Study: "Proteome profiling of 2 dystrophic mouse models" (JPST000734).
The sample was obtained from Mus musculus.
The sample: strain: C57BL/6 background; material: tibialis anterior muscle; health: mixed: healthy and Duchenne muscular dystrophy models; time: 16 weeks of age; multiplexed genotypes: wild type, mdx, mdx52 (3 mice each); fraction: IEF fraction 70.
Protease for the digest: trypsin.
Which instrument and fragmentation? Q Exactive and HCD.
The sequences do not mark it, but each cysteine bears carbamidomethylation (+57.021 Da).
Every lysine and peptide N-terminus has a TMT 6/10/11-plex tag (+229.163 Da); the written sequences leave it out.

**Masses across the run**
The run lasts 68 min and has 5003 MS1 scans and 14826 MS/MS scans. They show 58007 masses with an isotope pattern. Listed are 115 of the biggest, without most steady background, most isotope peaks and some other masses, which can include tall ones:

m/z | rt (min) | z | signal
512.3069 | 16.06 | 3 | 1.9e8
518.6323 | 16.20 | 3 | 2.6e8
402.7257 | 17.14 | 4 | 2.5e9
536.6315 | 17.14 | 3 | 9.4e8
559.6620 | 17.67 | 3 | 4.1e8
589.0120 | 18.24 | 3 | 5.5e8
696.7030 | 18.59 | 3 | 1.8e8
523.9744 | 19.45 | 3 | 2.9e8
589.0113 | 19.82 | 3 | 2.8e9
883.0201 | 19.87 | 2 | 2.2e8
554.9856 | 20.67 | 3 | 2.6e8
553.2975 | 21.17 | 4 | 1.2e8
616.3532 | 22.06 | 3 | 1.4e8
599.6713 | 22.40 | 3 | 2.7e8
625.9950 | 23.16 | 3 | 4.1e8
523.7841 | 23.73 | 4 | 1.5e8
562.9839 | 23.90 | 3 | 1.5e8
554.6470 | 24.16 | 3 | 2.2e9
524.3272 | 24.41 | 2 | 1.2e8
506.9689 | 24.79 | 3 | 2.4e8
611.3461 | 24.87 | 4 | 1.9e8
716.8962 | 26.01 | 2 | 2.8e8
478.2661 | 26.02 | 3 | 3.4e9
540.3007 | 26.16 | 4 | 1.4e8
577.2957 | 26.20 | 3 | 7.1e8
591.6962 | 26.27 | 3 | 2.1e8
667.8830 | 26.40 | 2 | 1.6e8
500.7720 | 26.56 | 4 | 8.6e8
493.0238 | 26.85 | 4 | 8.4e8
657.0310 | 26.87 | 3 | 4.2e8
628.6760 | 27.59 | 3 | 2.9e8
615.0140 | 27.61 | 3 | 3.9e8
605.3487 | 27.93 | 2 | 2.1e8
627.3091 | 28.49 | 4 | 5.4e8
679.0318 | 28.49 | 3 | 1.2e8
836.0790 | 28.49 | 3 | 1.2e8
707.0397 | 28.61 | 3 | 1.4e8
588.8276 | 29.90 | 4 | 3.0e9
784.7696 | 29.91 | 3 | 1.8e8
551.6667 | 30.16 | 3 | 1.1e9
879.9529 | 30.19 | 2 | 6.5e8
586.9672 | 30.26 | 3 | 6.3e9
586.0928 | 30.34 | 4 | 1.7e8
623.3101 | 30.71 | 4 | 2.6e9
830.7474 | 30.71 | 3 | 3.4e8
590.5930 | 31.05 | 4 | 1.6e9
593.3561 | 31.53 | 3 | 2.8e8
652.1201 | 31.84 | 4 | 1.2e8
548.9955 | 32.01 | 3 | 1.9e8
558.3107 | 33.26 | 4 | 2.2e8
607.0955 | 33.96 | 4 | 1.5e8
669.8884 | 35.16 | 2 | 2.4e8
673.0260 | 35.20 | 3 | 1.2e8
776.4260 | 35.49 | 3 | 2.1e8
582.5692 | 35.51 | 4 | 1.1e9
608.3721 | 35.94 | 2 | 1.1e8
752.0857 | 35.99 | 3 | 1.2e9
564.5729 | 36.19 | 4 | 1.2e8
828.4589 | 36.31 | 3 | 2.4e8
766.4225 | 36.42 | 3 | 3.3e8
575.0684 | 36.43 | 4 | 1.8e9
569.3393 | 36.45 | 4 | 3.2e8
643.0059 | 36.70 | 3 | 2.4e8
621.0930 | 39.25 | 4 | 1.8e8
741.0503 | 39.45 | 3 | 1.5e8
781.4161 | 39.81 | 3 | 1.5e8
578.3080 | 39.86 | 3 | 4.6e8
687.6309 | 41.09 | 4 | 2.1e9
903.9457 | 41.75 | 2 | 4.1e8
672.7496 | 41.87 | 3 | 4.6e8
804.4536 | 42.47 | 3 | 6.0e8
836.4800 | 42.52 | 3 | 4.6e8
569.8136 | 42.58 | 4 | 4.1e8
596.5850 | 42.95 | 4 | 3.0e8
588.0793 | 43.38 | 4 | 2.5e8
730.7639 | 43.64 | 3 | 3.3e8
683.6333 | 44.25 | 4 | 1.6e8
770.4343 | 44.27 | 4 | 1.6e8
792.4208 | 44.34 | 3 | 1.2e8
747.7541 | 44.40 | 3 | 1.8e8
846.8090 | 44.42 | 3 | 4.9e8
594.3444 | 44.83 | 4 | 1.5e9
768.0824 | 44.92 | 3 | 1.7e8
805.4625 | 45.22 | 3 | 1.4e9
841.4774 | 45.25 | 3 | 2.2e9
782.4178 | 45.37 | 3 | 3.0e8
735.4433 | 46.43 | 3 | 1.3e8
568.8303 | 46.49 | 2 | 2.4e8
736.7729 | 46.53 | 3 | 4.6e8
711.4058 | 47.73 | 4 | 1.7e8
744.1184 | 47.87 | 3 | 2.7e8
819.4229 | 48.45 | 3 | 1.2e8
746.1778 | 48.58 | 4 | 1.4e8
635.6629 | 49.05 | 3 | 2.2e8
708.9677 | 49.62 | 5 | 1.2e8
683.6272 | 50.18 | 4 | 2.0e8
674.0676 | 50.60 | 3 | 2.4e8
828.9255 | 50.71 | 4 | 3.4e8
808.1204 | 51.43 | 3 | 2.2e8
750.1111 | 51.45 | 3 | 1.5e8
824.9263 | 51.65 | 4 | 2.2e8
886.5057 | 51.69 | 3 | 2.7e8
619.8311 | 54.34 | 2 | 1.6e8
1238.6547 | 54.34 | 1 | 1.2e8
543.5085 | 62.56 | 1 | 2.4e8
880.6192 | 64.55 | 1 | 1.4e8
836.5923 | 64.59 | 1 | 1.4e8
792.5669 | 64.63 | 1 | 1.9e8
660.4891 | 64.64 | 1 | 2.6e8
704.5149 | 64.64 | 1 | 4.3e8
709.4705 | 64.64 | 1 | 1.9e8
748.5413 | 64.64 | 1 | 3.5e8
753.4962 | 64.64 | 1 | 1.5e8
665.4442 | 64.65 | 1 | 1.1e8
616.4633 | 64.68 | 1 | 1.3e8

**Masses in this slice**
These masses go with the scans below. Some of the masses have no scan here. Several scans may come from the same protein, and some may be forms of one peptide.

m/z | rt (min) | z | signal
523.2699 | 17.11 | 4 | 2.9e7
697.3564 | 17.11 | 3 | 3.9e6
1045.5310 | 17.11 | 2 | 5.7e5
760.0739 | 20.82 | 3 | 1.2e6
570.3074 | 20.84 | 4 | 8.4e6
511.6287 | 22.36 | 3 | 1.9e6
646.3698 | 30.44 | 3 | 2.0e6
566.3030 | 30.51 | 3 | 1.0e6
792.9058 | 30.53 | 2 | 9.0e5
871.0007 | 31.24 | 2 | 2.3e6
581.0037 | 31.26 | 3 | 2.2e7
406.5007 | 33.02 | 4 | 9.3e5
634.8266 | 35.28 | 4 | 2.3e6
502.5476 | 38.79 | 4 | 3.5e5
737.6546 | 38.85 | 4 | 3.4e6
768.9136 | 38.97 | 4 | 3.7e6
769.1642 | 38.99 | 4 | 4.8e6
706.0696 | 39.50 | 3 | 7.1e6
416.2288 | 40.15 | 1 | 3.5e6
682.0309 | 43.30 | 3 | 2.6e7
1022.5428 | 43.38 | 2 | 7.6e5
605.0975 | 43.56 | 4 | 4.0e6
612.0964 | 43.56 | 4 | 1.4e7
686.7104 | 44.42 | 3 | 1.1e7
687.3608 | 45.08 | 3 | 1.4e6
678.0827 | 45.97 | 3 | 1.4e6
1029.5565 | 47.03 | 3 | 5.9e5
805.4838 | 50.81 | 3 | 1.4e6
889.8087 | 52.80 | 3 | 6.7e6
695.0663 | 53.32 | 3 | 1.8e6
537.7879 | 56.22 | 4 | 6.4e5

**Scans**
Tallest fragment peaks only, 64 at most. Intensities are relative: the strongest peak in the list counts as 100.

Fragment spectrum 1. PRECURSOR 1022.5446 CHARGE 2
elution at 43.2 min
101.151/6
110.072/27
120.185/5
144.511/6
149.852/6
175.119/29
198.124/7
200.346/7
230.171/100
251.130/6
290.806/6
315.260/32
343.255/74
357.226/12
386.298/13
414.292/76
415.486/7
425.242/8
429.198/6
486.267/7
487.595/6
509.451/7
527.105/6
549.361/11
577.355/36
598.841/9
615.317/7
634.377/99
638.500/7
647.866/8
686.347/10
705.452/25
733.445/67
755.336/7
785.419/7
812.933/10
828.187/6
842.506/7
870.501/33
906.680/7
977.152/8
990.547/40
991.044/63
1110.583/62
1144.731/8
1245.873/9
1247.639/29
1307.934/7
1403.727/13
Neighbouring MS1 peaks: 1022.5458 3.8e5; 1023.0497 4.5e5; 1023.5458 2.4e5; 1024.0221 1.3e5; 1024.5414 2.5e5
Fragment assignments: y1 +R (175.119), b1 +L (343.255), b2 +A (414.292), b3 +Y (577.355), b4 +G (634.377), b5 +V (733.445), b6 +H (870.501), b10++ (647.866), y3-CH4SO (357.226), y4-CH4SO (486.267), y6-CH4SO (686.347), y7-CH4SO (785.419), y10-CH4SO (1110.583), y11-CH4SO (1247.639), y13-CH4SO (1403.727), a1 (315.260), a2 (386.298), a3 (549.361), a5 (705.452), a6 (842.506), precursor-CH4SO++ (990.547), PVEV internal (425.242), EVAE internal (429.198), H immonium (110.072), tag ion (230.171), precursor-CH4SO++ isotope (991.044)
Candidate peptides:
  LAYGVHPVEVAEEVM(ox)R (prob. 0.99)
Protein: Dehydrogenase/reductase SDR family member 7C (Dhrs7c, Q8CHS7)

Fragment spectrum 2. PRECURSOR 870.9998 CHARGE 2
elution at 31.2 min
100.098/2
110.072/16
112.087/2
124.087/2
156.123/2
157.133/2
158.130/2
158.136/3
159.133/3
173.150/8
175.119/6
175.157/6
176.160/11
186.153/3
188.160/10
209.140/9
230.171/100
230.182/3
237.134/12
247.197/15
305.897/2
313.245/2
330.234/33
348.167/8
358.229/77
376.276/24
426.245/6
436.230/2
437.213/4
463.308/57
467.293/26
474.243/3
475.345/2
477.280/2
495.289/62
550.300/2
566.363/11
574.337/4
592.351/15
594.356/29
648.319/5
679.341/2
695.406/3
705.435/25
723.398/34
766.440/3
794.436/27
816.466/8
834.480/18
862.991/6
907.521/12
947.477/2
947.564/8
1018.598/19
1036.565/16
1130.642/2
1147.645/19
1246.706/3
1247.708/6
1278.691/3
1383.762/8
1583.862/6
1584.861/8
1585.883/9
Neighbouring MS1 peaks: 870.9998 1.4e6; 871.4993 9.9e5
Fragment assignments: y1 +K (376.276), y2 +S (463.308), y3 +E (592.351), y4 +L (705.435), y5 +E (834.480), y6 +I (947.564), y7 +A (1018.598), y8 +E (1147.645), y9 +V (1246.706), y10 +H (1383.762), b1 +Q (358.229), b2 +H (495.289), b3 +V (594.356), b4 +E (723.398), b5 +A (794.436), b6 +I (907.521), b7 +E (1036.565), b9 +LE (1278.691), y3-H2O (574.337), y5-H2O (816.466), b2-H2O (477.280), a1 (330.234), a2 (467.293), a3 (566.363), a4 (695.406), a5 (766.440), HV-CO internal (209.140), HV internal (237.134), HVEA internal (437.213), H immonium (110.072), tag ion (230.171)
Candidate peptides:
  QHVEAIELESK (prob. 0.99)
Protein: Kinectin (Ktn1, Q61595)

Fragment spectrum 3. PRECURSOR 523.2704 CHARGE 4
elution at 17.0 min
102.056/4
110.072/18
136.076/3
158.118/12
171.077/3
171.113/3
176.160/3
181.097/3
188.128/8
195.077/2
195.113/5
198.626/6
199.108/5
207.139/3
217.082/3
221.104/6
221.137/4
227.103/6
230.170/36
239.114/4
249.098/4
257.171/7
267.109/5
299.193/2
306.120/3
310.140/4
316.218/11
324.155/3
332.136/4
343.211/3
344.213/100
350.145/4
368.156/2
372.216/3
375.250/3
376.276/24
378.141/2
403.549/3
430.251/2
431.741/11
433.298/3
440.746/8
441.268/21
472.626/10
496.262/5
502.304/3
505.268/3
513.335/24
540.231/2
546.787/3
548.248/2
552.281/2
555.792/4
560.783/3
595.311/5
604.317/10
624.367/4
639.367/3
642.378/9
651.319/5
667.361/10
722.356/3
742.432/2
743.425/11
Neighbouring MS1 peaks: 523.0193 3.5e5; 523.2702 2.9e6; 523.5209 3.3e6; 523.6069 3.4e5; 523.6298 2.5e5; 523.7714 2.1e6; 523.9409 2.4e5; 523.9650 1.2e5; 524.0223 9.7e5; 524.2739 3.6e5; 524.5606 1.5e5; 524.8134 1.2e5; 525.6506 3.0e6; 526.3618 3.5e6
Fragment assignments: y1 +K (376.276), y2 +H (513.335), y2++ (257.171), y3 +E (642.378), y4 +T (743.425), y4++ (372.216), y5++ +H (440.746), y6++ +E (505.268), y7++ +T (555.792), y8++ +P (604.317), b1 +N (344.213), b2 +P (441.268), b4 +PE (667.361), y3-H2O (624.367), y5-H2O++ (431.741), y6-H2O++ (496.262), y7-H2O++ (546.787), y8-H2O++ (595.311), a1 (316.218), a4 (639.367), PT-CO internal (171.113), PT-H2O internal (181.097), PP internal (195.113), PT internal (199.108), TD internal (217.082), HT-H2O internal (221.104), PE internal (227.103), HT internal (239.114), EH-H2O internal (249.098), EH internal (267.109), PPE internal (324.155), TEH-H2O internal (350.145), TEH internal (368.156), PPETD internal (540.231), E immonium (102.056), H immonium (110.072), tag ion (230.170)
Candidate peptides:
  NPPETDPTEHTEHK (prob. 0.99)
Protein: Carboxylesterase 1C (Ces1c, P23953)

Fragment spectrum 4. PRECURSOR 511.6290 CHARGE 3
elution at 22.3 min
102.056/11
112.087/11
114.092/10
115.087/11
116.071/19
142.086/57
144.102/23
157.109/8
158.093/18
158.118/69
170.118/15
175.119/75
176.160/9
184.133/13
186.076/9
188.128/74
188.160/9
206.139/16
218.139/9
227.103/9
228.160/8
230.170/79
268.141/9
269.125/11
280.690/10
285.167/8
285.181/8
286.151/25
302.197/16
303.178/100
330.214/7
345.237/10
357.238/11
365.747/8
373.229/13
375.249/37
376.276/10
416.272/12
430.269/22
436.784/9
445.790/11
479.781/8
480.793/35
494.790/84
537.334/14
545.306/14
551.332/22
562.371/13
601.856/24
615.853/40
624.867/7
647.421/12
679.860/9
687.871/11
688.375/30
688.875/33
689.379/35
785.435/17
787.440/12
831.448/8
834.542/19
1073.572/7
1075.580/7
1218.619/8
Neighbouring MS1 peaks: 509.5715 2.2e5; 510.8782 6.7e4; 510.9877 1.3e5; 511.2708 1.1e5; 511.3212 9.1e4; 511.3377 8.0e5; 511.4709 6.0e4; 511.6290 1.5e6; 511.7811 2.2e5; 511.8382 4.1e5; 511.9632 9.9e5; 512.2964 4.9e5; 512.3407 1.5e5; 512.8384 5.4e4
Fragment assignments: y1 +R (175.119), y2 +Q (303.178), y4 +LE (545.306), b1 +E(me) (373.229), b2++ +K (365.747), b3++ +E (430.269), b4++ +E (494.790), b5++ +L (551.332), b6++ +E (615.853), y1-H2O (157.109), y1-NH3 (158.093), y2-H2O (285.167), y2-NH3 (286.151), b2-NH3++ (357.238), a1 (345.237), E immonium (102.056), R-NH3 immonium (112.087), tag ion (230.170)
Candidate peptides:
  E(me)KEELEQR (prob. 0.90)
Protein: Eukaryotic translation initiation factor 3 subunit A (Eif3a, P23116)

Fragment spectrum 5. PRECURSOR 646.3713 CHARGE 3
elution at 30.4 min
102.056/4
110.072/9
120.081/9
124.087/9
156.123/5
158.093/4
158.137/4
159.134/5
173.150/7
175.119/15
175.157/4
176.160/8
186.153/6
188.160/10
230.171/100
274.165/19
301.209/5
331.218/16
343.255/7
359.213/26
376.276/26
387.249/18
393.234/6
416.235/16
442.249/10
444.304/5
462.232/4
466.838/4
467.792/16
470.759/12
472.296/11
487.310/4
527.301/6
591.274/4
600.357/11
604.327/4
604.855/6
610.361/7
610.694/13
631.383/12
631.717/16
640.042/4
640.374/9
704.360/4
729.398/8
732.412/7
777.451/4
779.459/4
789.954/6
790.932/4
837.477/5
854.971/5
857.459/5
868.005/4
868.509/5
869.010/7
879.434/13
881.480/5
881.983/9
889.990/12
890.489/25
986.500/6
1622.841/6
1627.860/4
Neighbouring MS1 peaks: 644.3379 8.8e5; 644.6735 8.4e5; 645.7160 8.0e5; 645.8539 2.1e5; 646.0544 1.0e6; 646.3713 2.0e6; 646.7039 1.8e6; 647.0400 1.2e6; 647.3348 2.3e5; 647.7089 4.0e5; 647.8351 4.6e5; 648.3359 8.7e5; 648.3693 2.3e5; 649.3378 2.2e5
Fragment assignments: y1 +K (376.276), y5++ (604.855), y8++ +LQE (789.954), b1 +E (359.213), b2 +L (472.296), b3 +Q (600.357), b4 +E (729.398), b5 +Q (857.459), b6 +E (986.500), y3-NH3++ (467.792), a1 (331.218), a2 (444.304), E immonium (102.056), tag ion (230.171)
Candidate peptides:
  ELQEQEW(diox)KK (prob. 0.90)
Protein: MKIAA1256 protein (mKIAA1256, Q80TG5)

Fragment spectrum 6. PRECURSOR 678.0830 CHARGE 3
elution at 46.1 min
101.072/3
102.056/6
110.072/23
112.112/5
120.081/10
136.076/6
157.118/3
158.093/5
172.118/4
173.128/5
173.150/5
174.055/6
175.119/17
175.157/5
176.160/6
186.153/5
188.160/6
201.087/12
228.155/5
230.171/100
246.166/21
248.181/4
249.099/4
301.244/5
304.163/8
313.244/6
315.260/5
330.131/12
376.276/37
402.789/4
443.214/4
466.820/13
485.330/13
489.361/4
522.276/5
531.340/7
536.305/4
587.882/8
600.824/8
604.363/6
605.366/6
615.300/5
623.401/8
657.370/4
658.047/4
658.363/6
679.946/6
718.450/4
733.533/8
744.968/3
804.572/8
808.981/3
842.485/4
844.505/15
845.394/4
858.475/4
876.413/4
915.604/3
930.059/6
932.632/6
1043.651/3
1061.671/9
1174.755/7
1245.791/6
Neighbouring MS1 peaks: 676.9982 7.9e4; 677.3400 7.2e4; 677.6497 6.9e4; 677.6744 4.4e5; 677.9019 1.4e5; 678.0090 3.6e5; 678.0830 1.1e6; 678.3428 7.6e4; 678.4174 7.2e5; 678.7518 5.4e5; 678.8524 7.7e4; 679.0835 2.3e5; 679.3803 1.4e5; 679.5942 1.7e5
Fragment assignments: y1 +K (376.276), y3 +KA (804.572), y3++ (402.789), y4 +Q (932.632), y4++ (466.820), y7 +EAL (1245.791), y7++ (623.401), y10++ +ELE (808.981), y11++ +A (844.505), y4-NH3 (915.604), a1 (315.260), Q immonium (101.072), E immonium (102.056), tag ion (230.171)
Candidate peptides:
  LAELEEALQKAK via the M+2 peak (prob. 0.90)
Protein: Keratin, type II cytoskeletal 5 (KRT5, P13647, Homo sapiens) (or a close relative), a common contaminant

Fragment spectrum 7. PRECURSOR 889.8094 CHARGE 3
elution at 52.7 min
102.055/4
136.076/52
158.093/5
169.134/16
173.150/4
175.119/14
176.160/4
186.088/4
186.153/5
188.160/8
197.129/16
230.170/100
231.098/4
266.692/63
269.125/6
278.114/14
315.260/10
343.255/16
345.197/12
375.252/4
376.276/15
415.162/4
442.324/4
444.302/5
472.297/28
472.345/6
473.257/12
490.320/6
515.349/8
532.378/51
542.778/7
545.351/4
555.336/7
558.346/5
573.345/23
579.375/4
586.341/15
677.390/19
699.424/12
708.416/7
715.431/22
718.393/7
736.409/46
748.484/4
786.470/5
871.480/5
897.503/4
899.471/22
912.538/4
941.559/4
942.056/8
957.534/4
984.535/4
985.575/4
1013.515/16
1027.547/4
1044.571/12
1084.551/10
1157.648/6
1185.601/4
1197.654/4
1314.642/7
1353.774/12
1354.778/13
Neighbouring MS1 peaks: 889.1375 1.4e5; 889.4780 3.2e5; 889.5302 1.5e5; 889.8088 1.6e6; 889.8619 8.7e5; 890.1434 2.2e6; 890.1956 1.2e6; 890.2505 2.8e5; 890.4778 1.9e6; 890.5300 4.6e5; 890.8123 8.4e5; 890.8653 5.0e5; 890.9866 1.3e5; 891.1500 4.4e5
Fragment assignments: y1 +R (175.119), y2 +K (532.378), y2++ (266.692), y5 +FYD (957.534), y6 +S (1044.571), y7 +I (1157.648), y9 +PV (1353.774), y9++ (677.390), b1 +L (343.255), b2 +E (472.297), b3 +T (573.345), b4 +Y (736.409), b5 +Y (899.471), b6 +N (1013.515), b7 +A (1084.551), b8 +T (1185.601), b9 +E (1314.642), y1-NH3 (158.093), y2-NH3 (515.349), y6-NH3 (1027.547), b3-H2O (555.336), b4-H2O (718.393), a1 (315.260), a2 (444.302), a3 (545.351), a4 (708.416), a5 (871.480), PV-CO internal (169.134), NA internal (186.088), PV internal (197.129), ET internal (231.098), YN internal (278.114), E immonium (102.055), Y immonium (136.076), tag ion (230.170), y9 isotope (1354.778)
Candidate peptides:
  LETYYNATEPVISFYDKR (prob. 0.99)
Protein: Adenylate kinase isoenzyme 1 (Ak1, Q9R0Y5)

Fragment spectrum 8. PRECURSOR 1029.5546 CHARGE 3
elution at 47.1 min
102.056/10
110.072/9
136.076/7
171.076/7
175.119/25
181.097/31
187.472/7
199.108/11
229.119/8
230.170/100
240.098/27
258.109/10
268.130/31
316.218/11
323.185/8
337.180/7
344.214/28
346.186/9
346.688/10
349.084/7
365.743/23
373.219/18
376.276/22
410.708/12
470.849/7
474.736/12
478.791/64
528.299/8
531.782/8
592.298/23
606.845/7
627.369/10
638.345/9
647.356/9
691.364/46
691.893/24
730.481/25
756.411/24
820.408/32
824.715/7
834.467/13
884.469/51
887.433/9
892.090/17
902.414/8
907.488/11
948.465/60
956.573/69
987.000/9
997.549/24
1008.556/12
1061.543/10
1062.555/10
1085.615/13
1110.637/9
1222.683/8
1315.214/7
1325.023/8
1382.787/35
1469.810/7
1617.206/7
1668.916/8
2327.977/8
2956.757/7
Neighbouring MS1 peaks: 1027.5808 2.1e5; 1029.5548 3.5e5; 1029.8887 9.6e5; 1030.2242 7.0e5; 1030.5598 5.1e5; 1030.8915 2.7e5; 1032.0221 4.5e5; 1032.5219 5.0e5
Fragment assignments: y1 +R (175.119), y3 +PT (373.219), y4 +K (730.481), y4++ (365.743), y6 +PE (956.573), y6++ (478.791), y7 +E (1085.615), y10 +PTV (1382.787), y10++ (691.893), y11 +S (1469.810), y13++ +PT (834.467), b1 +N (344.214), b3 +M(ox)T (592.298), b4 +V (691.364), b5 +E (820.408), b6 +Q (948.465), b7 +L (1061.543), b3-CH4SO (528.299), b4-CH4SO (627.369), b5-CH4SO (756.411), b6-CH4SO (884.469), b7-CH4SO (997.549), b8-CH4SO (1110.637), a1 (316.218), PT-H2O internal (181.097), PT internal (199.108), VE internal (229.119), EQ-H2O internal (240.098), EQ internal (258.109), E immonium (102.056), tag ion (230.170), b7 isotope (1062.555)
Candidate peptides:
  NM(ox)TVEQLLTGSPTSPTVEPEKPTR (prob. 0.99)
Protein: (E3-independent) E2 ubiquitin-conjugating enzyme UBE2O (Ube2o, Q6ZPJ3)

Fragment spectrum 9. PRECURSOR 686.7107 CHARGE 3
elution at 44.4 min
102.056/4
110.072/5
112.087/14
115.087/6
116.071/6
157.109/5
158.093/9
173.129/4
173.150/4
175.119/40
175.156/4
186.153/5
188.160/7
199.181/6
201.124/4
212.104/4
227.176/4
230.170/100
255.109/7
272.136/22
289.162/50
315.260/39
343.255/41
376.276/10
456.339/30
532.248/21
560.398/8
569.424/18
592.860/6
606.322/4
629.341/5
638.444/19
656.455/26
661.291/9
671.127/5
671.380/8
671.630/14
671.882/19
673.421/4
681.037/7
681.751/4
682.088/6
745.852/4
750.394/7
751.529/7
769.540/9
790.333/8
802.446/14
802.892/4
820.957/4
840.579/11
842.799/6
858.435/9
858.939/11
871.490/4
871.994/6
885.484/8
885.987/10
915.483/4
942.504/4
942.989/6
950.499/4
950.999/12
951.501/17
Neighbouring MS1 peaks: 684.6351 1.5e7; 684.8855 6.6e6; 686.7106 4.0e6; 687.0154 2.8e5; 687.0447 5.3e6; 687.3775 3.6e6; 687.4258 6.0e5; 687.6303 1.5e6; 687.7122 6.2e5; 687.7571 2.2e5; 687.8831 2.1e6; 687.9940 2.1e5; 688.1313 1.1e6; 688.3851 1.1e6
Fragment assignments: y1 +R (175.119), y2 +N (289.162), y5 +GGE (532.248), y6 +E (661.291), y7 +E (790.333), y16++ (858.435), b1 +I (343.255), b2 +L (456.339), b3 +I (569.424), b4 +S (656.455), b5 +L (769.540), b6 +A (840.579), b14++ (820.957), b15++ +E (885.484), b16++ +N (942.504), y1-H2O (157.109), y1-NH3 (158.093), y2-NH3 (272.136), b4-H2O (638.444), b5-H2O (751.529), a1 (315.260), precursor-NH3+++ (681.037), IS-CO internal (173.129), LI-CO internal (199.181), IS internal (201.124), LI internal (227.176), E immonium (102.056), R-NH3 immonium (112.087), tag ion (230.170), y16++ isotope (858.939), b15++ isotope (885.987)
Candidate peptides:
  ILISLATGNREEGGENR (prob. 0.99)
Protein: Annexin A6 (Anxa6, P14824)

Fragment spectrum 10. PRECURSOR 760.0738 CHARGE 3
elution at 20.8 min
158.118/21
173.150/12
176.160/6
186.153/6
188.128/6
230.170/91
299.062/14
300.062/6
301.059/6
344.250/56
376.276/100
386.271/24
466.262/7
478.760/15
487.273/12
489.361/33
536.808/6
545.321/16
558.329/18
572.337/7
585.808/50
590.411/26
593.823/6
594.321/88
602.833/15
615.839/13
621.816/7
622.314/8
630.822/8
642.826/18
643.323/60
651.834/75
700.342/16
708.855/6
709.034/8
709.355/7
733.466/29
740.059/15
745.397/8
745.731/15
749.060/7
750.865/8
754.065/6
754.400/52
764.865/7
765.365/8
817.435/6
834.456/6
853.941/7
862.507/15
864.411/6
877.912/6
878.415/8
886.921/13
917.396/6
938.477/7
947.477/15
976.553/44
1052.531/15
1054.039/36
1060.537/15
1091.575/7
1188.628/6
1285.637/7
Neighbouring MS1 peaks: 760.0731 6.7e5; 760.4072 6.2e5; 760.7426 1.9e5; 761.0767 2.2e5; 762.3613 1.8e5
Fragment assignments: y1 +K (376.276), y2 +I (489.361), y3 +T (590.411), y4 +E(me) (733.466), y5 +E (862.507), y6 +N (976.553), y7 +D (1091.575), y13++ (853.941), b1 +R (386.271), b3 +GE (572.337), b6 +TSG (817.435), b7++ +R (487.273), b8++ +V (536.808), b9++ +D (594.321), b10++ +D (651.834), b11++ +N (708.855), b7-NH3++ (478.760), b9-NH3++ (585.808), b10-NH3 (1285.637), b10-H2O++ (642.826), b10-NH3++ (643.323), b11-NH3++ (700.342), b12-NH3++ (764.865), b14-NH3++ (886.921), precursor-H2O+++ (754.065), precursor-NH3+++ (754.400), tag ion (230.170), b11++ isotope (709.355), b12-NH3++ isotope (765.365)
Candidate peptides:
  RGETSGRVDDNEE(me)TIK (prob. 0.85)
Protein: Adenylate kinase isoenzyme 1 (Ak1, Q9R0Y5)

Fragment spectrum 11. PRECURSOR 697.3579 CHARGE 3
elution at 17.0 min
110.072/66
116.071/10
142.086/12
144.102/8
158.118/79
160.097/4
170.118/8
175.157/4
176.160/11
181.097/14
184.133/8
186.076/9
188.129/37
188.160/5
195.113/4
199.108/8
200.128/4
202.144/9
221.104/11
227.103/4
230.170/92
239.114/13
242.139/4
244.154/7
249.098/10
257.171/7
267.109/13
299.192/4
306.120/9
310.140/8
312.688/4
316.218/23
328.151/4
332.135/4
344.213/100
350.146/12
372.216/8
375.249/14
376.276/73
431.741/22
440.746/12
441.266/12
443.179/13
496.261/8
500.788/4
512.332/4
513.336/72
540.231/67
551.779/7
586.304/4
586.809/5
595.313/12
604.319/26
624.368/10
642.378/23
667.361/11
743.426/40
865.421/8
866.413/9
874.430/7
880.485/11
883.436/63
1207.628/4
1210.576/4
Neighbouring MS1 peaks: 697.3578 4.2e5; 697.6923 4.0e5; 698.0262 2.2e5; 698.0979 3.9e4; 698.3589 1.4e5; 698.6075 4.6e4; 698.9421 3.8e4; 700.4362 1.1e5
Same neutral mass as scan 3, at another charge and at about the same time. The peaks in common include scan 3's y1, y2, y2++, y3, y4, y4++, y5++ and y8++.
Fragment assignments: y1 +K (376.276), y2 +H (513.336), y2++ (257.171), y3 +E (642.378), y4 +T (743.426), y4++ (372.216), y5 +H (880.485), y5++ (440.746), y8 +PTE (1207.628), y8++ (604.319), b1 +N (344.213), b2 +P (441.266), b4 +PE (667.361), b6 +TD (883.436), b9 +PTE (1210.576), y3-H2O (624.368), y3-H2O++ (312.688), y5-H2O++ (431.741), y6-H2O++ (496.261), y8-H2O++ (595.313), b6-H2O (865.421), b6-NH3 (866.413), a1 (316.218), PT-H2O internal (181.097), PP internal (195.113), PT internal (199.108), HT-H2O internal (221.104), PE internal (227.103), HT internal (239.114), EH-H2O internal (249.098), EH internal (267.109), PET-H2O internal (310.140), PET internal (328.151), PETD internal (443.179), PPETD internal (540.231), H immonium (110.072), tag ion (230.170)
Candidate peptides:
  NPPETDPTEHTEHK (prob. 0.99)
Protein: Carboxylesterase 1C (Ces1c, P23953)

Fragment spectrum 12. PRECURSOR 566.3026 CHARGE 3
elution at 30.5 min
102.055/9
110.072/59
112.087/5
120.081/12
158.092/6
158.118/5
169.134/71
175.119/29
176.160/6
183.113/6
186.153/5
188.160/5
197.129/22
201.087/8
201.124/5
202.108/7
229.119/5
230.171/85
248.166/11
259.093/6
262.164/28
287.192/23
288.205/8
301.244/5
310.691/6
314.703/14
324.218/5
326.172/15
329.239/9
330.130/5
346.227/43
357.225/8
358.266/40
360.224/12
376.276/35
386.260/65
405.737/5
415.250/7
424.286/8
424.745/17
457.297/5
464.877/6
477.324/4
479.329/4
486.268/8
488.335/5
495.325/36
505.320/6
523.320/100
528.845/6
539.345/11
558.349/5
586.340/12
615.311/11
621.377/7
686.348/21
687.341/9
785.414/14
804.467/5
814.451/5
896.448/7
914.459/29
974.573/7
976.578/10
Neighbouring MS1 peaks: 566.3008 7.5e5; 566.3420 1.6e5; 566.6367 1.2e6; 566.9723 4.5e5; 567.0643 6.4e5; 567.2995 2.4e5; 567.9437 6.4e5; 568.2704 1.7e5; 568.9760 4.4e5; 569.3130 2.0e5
Relative to scan 1, the neutral mass is about 347.19 Da lighter. The peaks in common include that scan's y1. Moved by the same mass: that scan's b4 to 287.192 (b1 here), b5 to 386.260 (b2 here), b6 to 523.320 (b3 here).
Fragment assignments: y1 +R (175.119), b1 +G (287.192), b2 +V (386.260), b3 +H (523.320), b3++ (262.164), b4++ +P (310.691), b5++ +V (360.224), b6++ +E (424.745), y1-NH3 (158.092), y3-CH4SO (357.225), y4-CH4SO (486.268), y5-CH4SO (615.311), y6-CH4SO (686.348), y7-CH4SO (785.414), y8-CH4SO (914.459), a2 (358.266), a3 (495.325), PVE internal (326.172), AEE internal (330.130), E immonium (102.055), H immonium (110.072), R-NH3 immonium (112.087), tag ion (230.171)
Candidate peptides:
  GVHPVEVAEEVM(ox)R (prob. 0.99)
Protein: Dehydrogenase/reductase SDR family member 7C (Dhrs7c, Q8CHS7)

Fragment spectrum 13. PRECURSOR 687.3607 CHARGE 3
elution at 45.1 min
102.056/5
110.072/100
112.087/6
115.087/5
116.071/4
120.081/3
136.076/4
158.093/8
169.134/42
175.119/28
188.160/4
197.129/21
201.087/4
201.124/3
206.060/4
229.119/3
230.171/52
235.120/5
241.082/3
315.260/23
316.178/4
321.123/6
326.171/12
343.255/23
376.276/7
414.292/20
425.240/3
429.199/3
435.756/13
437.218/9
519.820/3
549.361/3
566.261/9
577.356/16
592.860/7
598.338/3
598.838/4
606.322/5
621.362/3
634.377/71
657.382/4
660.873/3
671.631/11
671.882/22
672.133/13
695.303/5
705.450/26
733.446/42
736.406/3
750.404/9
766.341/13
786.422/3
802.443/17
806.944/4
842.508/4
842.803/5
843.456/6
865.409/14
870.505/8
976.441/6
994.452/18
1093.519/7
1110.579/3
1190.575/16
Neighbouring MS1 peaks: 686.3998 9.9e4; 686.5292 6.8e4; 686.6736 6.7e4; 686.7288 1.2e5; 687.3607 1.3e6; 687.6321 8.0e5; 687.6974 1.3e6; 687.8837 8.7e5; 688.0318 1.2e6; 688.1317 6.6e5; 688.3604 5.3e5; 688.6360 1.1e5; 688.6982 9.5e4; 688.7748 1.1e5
Relative to scan 1, this peptide measures about 15.99 Da heavier. The peaks in common include scan 1's b1, b2, b3, b4, b5, b6 and y1.
Fragment assignments: y1 +R (175.119), y3 +VM(diox) (437.218), y4 +E (566.261), y5 +E (695.303), y6 +A (766.341), y7 +V (865.409), y8 +E (994.452), y9 +V (1093.519), y10 +P (1190.575), b1 +L (343.255), b2 +A (414.292), b3 +Y (577.356), b4 +G (634.377), b5 +V (733.446), b6 +H (870.505), b6++ (435.756), b9++ +PVE (598.338), y1-NH3 (158.093), y2-NH3 (321.123), y8-H2O (976.441), a1 (315.260), a3 (549.361), a5 (705.450), a6 (842.508), PV-CO internal (169.134), PV internal (197.129), AE internal (201.087), VE-CO internal (201.124), VE internal (229.119), HP internal (235.120), PVE internal (326.171), PVEV internal (425.240), EVAE internal (429.199), E immonium (102.056), H immonium (110.072), R-NH3 immonium (112.087), Y immonium (136.076), tag ion (230.171), b9++ isotope (598.838)
Candidate peptides:
  LAYGVHPVEVAEEVM(diox)R (prob. 0.90)
Protein: Dehydrogenase/reductase SDR family member 7C (Dhrs7c, Q8CHS7)

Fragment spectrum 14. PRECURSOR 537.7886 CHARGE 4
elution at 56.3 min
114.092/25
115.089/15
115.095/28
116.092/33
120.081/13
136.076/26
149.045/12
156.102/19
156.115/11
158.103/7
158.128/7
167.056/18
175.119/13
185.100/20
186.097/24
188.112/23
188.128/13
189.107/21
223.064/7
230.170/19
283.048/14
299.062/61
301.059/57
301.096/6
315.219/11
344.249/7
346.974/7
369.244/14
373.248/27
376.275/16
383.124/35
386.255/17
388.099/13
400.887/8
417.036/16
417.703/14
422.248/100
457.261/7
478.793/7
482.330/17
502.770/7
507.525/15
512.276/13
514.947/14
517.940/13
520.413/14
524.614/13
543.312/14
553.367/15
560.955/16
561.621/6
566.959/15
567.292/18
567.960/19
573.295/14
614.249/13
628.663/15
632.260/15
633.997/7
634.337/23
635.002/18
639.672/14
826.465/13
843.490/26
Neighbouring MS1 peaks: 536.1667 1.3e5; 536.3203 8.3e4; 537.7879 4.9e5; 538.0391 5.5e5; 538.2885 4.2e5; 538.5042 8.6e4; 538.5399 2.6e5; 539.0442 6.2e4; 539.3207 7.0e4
Fragment assignments: no assignments
Candidate peptides: none found

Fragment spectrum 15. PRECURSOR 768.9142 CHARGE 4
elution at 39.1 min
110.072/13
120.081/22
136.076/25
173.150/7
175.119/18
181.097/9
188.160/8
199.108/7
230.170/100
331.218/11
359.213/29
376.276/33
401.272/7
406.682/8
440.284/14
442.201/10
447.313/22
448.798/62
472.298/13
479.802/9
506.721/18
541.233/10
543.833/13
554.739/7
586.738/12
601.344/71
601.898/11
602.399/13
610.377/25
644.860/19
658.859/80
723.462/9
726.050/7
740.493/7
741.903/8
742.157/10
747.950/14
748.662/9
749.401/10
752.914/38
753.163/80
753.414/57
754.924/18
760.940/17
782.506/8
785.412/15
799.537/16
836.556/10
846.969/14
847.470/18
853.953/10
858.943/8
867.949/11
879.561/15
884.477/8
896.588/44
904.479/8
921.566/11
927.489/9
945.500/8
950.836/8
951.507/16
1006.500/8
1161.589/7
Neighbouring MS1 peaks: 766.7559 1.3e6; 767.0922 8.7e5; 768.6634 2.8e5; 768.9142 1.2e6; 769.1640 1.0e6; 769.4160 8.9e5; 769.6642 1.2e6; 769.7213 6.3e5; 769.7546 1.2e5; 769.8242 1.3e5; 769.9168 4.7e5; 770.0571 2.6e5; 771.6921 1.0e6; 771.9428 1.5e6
Fragment assignments: y1 +R (175.119), y5 (799.537), y6 +P (896.588), y6++ (448.798), y11++ (754.924), b1 +E (359.213), b2 +I (472.298), b3 +E (601.344), b4++ +K (479.802), b5++ +Q (543.833), b7++ +DD (658.859), y5-NH3 (782.506), y6-NH3 (879.561), y6-NH3++ (440.284), a1 (331.218), precursor-CH4SO++++ (752.914), F immonium (120.081), Y immonium (136.076), tag ion (230.170), precursor-CH4SO++++ isotope (753.163), precursor-CH4SO++++ 2nd isotope (753.414)
Candidate peptides:
  EIEKQDDM(ox)TSFYNTPPLGKR (prob. 0.99)
Protein: Phosphorylase b kinase regulatory subunit beta (Phkb, Q7TSH2)

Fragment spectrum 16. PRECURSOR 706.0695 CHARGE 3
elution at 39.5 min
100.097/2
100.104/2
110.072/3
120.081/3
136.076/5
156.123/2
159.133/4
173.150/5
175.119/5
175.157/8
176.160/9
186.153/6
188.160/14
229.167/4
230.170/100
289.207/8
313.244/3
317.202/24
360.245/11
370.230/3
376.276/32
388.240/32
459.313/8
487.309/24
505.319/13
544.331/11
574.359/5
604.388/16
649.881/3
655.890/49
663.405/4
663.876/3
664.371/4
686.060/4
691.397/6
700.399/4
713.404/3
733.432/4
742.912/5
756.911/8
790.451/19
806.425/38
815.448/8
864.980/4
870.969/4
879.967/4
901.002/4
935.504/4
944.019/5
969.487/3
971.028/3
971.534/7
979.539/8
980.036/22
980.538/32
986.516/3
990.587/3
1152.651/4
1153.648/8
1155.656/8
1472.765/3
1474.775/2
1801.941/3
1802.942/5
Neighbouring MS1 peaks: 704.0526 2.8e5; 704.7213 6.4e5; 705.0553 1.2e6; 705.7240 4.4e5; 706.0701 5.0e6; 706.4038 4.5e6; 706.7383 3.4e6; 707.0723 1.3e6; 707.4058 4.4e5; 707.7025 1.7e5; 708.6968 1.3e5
Fragment assignments: y1 +K (376.276), y2 +E (505.319), y3 +V (604.388), y4 +E (733.432), y5 +G (790.451), y6++ +K (574.359), y7++ +Y (655.890), y8++ +D (713.404), y10++ +GF (815.448), y11++ +V (864.980), b1 +S (317.202), b2 +A (388.240), b3 +V (487.309), b4 +G (544.331), b5 +F (691.397), b6 +D (806.425), b7 +Y (969.487), b8++ +K (663.876), b10++ +GE (756.911), b12++ +VE (870.969), b2-H2O (370.230), a1 (289.207), a2 (360.245), a3 (459.313), a5 (663.405), precursor-NH3+++ (700.399), F immonium (120.081), Y immonium (136.076), tag ion (230.170)
Candidate peptides:
  SAVGFDYKGEVEK (prob. 0.99)
Protein: Hematopoietic lineage cell-specific protein (Hcls1, P49710)

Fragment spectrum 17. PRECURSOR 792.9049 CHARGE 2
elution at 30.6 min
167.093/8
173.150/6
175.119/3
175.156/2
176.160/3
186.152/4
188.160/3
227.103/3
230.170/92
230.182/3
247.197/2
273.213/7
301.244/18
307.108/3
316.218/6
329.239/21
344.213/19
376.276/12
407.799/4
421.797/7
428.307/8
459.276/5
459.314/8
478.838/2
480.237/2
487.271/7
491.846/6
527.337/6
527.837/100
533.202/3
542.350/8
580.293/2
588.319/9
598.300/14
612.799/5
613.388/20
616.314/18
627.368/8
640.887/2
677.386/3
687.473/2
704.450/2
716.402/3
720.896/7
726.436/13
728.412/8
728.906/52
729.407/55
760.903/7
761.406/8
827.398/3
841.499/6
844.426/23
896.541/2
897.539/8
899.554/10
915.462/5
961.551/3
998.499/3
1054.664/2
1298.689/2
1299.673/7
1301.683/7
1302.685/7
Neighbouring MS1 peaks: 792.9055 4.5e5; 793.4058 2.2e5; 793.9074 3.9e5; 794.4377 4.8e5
Fragment assignments: no assignments
Candidate peptides: no confident match

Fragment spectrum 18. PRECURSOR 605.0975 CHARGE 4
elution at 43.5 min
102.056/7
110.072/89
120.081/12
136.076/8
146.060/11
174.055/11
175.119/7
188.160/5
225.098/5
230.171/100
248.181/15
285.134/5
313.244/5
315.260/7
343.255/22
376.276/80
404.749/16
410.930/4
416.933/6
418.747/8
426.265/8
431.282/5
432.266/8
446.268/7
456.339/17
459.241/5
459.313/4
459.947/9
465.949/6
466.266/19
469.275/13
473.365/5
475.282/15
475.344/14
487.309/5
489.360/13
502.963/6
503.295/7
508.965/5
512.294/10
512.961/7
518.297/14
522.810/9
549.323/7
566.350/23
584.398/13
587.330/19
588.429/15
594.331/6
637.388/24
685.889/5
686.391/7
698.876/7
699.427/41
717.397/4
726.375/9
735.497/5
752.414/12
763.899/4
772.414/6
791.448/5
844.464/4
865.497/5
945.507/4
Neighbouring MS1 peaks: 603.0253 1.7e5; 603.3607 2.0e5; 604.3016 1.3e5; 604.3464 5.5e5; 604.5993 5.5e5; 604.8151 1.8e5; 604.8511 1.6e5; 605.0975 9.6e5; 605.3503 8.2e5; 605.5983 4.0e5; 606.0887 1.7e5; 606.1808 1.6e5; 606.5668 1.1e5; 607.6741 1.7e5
Fragment assignments: y1 +K (376.276), y2 +W(kyn) (566.350), y3 +A (637.388), y4 +D (752.414), y5 +L (865.497), y9++ (791.448), b1 +L (343.255), b2 +L (456.339), b3 +Q (584.398), b4 +D (699.427), b5++ +H (418.747), b7+++ +TK (432.266), b8+++ +E (475.282), b9+++ +E (518.297), b11+++ +LD (594.331), y2-NH3 (549.323), a1 (315.260), TK internal (459.313), KE internal (487.309), TKEE internal (717.397), E immonium (102.056), H immonium (110.072), tag ion (230.171)
Candidate peptides:
  LLQDHTKEELDAW(kyn)K (prob. 0.90)
Protein: von Willebrand factor A domain-containing protein 8 (Vwa8, Q8CC88)

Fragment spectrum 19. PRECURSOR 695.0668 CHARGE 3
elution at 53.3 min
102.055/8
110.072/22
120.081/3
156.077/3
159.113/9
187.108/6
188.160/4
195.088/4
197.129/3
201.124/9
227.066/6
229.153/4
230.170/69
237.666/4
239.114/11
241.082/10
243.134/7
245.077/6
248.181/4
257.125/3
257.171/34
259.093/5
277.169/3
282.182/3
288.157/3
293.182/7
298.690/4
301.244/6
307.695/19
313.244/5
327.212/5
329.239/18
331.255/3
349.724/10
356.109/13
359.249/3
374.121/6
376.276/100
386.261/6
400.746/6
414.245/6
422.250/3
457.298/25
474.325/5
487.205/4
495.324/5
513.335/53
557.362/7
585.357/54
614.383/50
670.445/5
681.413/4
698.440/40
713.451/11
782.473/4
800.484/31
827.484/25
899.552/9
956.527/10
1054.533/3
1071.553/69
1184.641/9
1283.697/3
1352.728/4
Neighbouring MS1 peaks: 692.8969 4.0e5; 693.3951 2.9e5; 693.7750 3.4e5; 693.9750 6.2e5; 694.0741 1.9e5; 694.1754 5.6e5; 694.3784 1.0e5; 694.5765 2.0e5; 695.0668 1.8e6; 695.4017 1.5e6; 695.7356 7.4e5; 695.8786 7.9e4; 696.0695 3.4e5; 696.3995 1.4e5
Fragment assignments: y1 +K (376.276), y2 +H (513.335), y2++ (257.171), y3 +T (614.383), y3++ (307.695), y4 +V (713.451), y5 +S (800.484), y5++ (400.746), y6 +V (899.552), b1 +V (329.239), b2 +Q (457.298), b3 +Q (585.357), b4 +L (698.440), b5 +E (827.484), b6 +E (956.527), b7 +D (1071.553), b8 +I (1184.641), b9 +V (1283.697), y1-NH3 (359.249), y2-H2O (495.324), y3-H2O++ (298.690), y5-H2O (782.473), b4-NH3 (681.413), b7-NH3 (1054.533), b10-H2O (1352.728), a1 (301.244), a3 (557.362), a4 (670.445), VS-CO internal (159.113), VS internal (187.108), VT internal (201.124), ED-H2O internal (227.066), TH internal (239.114), EE-H2O internal (241.082), LE internal (243.134), ED internal (245.077), QQ internal (257.125), EE internal (259.093), SVT internal (288.157), EED-H2O internal (356.109), EED internal (374.121), LEED internal (487.205), E immonium (102.055), H immonium (110.072), tag ion (230.170)
Candidate peptides:
  VQQLEEDIVSVTHK (prob. 0.99)
Protein: Tax1-binding protein 1 homolog (Tax1bp1, Q3UKC1)

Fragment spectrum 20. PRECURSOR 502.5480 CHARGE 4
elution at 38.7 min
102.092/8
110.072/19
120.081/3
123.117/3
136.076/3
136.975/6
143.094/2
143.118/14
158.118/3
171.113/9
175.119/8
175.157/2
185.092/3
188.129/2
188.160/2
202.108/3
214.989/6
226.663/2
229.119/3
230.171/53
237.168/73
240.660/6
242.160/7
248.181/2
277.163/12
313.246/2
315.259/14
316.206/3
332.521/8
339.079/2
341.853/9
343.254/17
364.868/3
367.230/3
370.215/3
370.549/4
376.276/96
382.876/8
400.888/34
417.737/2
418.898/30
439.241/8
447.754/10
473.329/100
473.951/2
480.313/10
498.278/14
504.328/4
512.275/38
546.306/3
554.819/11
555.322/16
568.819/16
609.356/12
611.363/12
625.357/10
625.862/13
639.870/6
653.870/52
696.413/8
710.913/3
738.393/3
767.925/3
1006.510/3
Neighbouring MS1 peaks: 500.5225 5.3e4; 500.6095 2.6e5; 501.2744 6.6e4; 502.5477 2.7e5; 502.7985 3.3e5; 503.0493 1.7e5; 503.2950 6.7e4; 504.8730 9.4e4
Fragment assignments: y1 +K (376.276), y2 +P (473.329), y2++ (237.168), b1 +I (343.254), b2 +H (480.313), b2++ (240.660), b3 +E (609.356), b4 +E (738.393), b5++ +R (447.754), b6++ +E (512.275), b6+++ (341.853), b7++ +I (568.819), b8++ +L (625.357), b9++ +G (653.870), b11++ +LD (767.925), b5-NH3++ (439.241), b6-NH3 (1006.510), a1 (315.259), LG-CO internal (143.118), LG internal (171.113), LD internal (229.119), H immonium (110.072), tag ion (230.171), b8++ isotope (625.862)
Candidate peptides:
  IHEEREILGLDPK (prob. 0.99)
Protein: GDP-fucose protein O-fucosyltransferase 2 (Pofut2, Q8VHI3)

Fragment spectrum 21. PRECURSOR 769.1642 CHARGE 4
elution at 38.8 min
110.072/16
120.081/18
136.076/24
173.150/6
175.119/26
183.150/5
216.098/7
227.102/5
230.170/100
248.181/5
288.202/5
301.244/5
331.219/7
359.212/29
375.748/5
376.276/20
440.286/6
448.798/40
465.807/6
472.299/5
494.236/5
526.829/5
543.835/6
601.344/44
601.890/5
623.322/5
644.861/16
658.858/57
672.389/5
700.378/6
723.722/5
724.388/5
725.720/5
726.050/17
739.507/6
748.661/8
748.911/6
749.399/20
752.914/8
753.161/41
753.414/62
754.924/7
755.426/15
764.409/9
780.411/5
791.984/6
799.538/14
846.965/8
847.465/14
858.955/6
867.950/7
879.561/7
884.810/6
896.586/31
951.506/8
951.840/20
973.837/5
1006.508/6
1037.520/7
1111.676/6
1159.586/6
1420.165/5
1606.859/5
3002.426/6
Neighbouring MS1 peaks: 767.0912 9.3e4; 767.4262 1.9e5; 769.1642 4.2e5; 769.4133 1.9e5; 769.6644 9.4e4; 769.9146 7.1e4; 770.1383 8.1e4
Fragment assignments: y1 +R (175.119), y5 (799.538), y6 +P (896.586), y6++ (448.798), y8 +NT (1111.676), y11++ +SFY (754.924), b1 +E (359.212), b2 +I (472.299), b3 +E (601.344), b5++ +KQ (543.835), b7++ +DD (658.858), y6-NH3 (879.561), y6-NH3++ (440.286), a1 (331.219), precursor-CH4SO++++ (752.914), precursor-H2O++++ (764.409), F immonium (120.081), Y immonium (136.076), tag ion (230.170), precursor-CH4SO++++ isotope (753.161), precursor-CH4SO++++ 2nd isotope (753.414), y11++ isotope (755.426)
Candidate peptides:
  EIEKQDDM(ox)TSFYNTPPLGKR via the M+1 peak (prob. 0.99)
Protein: Phosphorylase b kinase regulatory subunit beta (Phkb, Q7TSH2)

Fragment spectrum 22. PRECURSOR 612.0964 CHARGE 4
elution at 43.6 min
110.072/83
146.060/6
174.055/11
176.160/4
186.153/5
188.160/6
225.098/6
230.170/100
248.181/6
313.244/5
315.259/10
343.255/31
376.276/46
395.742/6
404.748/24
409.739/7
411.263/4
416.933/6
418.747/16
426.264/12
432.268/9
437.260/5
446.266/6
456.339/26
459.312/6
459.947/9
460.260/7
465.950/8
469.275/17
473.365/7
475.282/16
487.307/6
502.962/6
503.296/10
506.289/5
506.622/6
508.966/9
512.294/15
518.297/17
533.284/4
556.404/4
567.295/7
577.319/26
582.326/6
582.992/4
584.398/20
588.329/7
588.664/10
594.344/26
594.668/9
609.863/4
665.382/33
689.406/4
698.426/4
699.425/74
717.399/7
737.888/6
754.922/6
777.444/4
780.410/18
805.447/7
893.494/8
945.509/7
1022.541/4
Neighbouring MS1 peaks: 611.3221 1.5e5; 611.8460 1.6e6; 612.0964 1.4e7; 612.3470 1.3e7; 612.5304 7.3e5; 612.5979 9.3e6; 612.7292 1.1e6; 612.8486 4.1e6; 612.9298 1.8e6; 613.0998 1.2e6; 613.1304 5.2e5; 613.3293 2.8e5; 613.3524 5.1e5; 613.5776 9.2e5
Relative to scan 18, this peptide measures about 28.00 Da heavier. The peaks in common include scan 18's b2, b3, b4, b5++, b7+++, b8+++, b9+++ and y1. Shifted by that mass, divided by the ion's charge: scan 18's y2 to 594.344, y3 to 665.382, y4 to 780.410, y5 to 893.494, y9++ to 805.447.
Fragment assignments: y1 +K (376.276), y2 +W(diox) (594.344), y3 +A (665.382), y4 +D (780.410), y5 +L (893.494), y6 +E (1022.541), y8++ +KE (754.922), y9++ +T (805.447), y10+++ +H (582.992), b1 +L (343.255), b2 +L (456.339), b3 +Q (584.398), b4 +D (699.425), b5++ +H (418.747), b6++ +T (469.275), b7+++ +K (432.268), b8+++ +E (475.282), b9+++ +E (518.297), y2-NH3 (577.319), b5-H2O++ (409.739), b6-H2O++ (460.260), a1 (315.259), a3 (556.404), TK internal (459.312), KE internal (487.307), TKEE internal (717.399), H immonium (110.072), tag ion (230.170)
Candidate peptides:
  LLQDHTKEELDAW(diox)K (prob. 0.90)
Protein: von Willebrand factor A domain-containing protein 8 (Vwa8, Q8CC88)

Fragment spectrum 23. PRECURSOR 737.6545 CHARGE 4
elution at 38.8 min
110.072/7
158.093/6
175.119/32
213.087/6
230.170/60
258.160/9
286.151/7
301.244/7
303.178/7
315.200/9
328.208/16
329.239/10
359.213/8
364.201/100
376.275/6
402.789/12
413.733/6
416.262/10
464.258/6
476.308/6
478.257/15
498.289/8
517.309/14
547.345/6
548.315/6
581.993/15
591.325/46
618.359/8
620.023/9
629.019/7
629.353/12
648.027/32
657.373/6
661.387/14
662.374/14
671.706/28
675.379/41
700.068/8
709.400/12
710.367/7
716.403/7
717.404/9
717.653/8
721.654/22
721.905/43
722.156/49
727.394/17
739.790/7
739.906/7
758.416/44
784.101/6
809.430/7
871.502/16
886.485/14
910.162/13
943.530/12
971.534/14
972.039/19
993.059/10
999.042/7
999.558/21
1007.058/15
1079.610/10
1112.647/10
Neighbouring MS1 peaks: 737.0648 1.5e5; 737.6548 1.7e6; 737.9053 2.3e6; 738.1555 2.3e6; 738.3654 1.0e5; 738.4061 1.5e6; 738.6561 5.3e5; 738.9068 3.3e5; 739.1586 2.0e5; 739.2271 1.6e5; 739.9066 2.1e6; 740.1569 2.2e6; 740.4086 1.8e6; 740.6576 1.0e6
Fragment assignments: y1 +R (175.119), y2 +Q (303.178), y3 +L (416.262), y4 +T (517.309), y5 +T (618.359), y6 +G (675.379), b1 +E (359.213), b2++ +R (258.160), b4 +PD (727.394), b4++ (364.201), b5++ +V (413.733), b6++ +E (478.257), b10+++ (548.315), b11++ +E (886.485), b11+++ (591.325), b12+++ +L (629.019), b13++ +G (971.534), b13+++ (648.027), b14++ +A (1007.058), b14+++ (671.706), b15+++ +L (709.400), b16+++ +M(ox) (758.416), y1-NH3 (158.093), y2-NH3 (286.151), y6-H2O (657.373), y8-CH4SO (871.502), y10-CH4SO (999.558), y11-CH4SO (1112.647), b2-NH3 (498.289), b4-NH3 (710.367), b5-NH3 (809.430), precursor-CH4SO++++ (721.654), PD internal (213.087), tag ion (230.170), b12+++ isotope (629.353), precursor-CH4SO++++ isotope (721.905), precursor-CH4SO++++ 2nd isotope (722.156), b13++ isotope (972.039)
Candidate peptides:
  ERPDVETQKTELGALM(ox)GTTLQR (prob. 0.99)
Protein: Ubiquitin carboxyl-terminal hydrolase 4 (Usp4, P35123)

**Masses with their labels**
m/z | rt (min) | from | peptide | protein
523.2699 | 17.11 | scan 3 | NPPETDPTEHTEHK | Ces1c
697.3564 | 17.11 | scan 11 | NPPETDPTEHTEHK | Ces1c
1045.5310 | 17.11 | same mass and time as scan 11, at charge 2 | NPPETDPTEHTEHK | Ces1c
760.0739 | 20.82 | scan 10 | RGETSGRVDDNEE(me)TIK | Ak1
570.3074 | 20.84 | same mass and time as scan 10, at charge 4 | RGETSGRVDDNEE(me)TIK | Ak1
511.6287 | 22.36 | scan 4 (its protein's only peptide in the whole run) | E(me)KEELEQR | Eif3a (rests on one peptide)
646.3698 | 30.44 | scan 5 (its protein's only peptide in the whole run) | ELQEQEW(diox)KK | MKIAA1256 protein (Q80TG5) (rests on one peptide)
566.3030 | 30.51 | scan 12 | GVHPVEVAEEVM(ox)R | Dhrs7c
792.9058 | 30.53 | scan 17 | unknown | -
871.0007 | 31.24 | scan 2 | QHVEAIELESK | Ktn1
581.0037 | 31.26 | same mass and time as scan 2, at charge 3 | QHVEAIELESK | Ktn1
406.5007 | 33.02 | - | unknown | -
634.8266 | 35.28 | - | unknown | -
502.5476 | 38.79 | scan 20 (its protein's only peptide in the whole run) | IHEEREILGLDPK | Pofut2 (rests on one peptide)
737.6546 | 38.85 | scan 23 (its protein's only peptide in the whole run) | ERPDVETQKTELGALM(ox)GTTLQR | Usp4 (rests on one peptide)
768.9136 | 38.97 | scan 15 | EIEKQDDM(ox)TSFYNTPPLGKR | Phkb
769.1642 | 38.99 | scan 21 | EIEKQDDM(ox)TSFYNTPPLGKR via the M+1 peak | Phkb
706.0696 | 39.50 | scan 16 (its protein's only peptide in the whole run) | SAVGFDYKGEVEK | Hcls1 (rests on one peptide)
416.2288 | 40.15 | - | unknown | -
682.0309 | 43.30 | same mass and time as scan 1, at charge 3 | LAYGVHPVEVAEEVM(ox)R | Dhrs7c
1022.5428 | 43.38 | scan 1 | LAYGVHPVEVAEEVM(ox)R | Dhrs7c
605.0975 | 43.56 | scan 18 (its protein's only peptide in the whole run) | LLQDHTKEELDAW(kyn)K | Vwa8 (rests on one peptide)
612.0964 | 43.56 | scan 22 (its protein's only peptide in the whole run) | LLQDHTKEELDAW(diox)K | Vwa8 (rests on one peptide)
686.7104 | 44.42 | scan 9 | ILISLATGNREEGGENR | Anxa6
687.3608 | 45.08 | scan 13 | LAYGVHPVEVAEEVM(diox)R | Dhrs7c
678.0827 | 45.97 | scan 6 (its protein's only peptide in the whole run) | LAELEEALQKAK via the M+2 peak | KRT5 of Homo sapiens (or a close relative), a contaminant (rests on one peptide)
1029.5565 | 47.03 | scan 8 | NM(ox)TVEQLLTGSPTSPTVEPEKPTR | Ube2o
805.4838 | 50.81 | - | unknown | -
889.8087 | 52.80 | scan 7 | LETYYNATEPVISFYDKR | Ak1
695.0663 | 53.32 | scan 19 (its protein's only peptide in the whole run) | VQQLEEDIVSVTHK | Tax1bp1 (rests on one peptide)
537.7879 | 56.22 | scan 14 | unknown | -

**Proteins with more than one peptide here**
- Scans 1, 12 and 13: 2 peptides of Dehydrogenase/reductase SDR family member 7C (Dhrs7c, Q8CHS7). These scans cover residues 248-263 of its 311 residues.
- Scans 7 and 10: 2 peptides of Adenylate kinase isoenzyme 1 (Ak1, Q9R0Y5). These scans cover residues 132-147 and 150-167 of its 194 residues.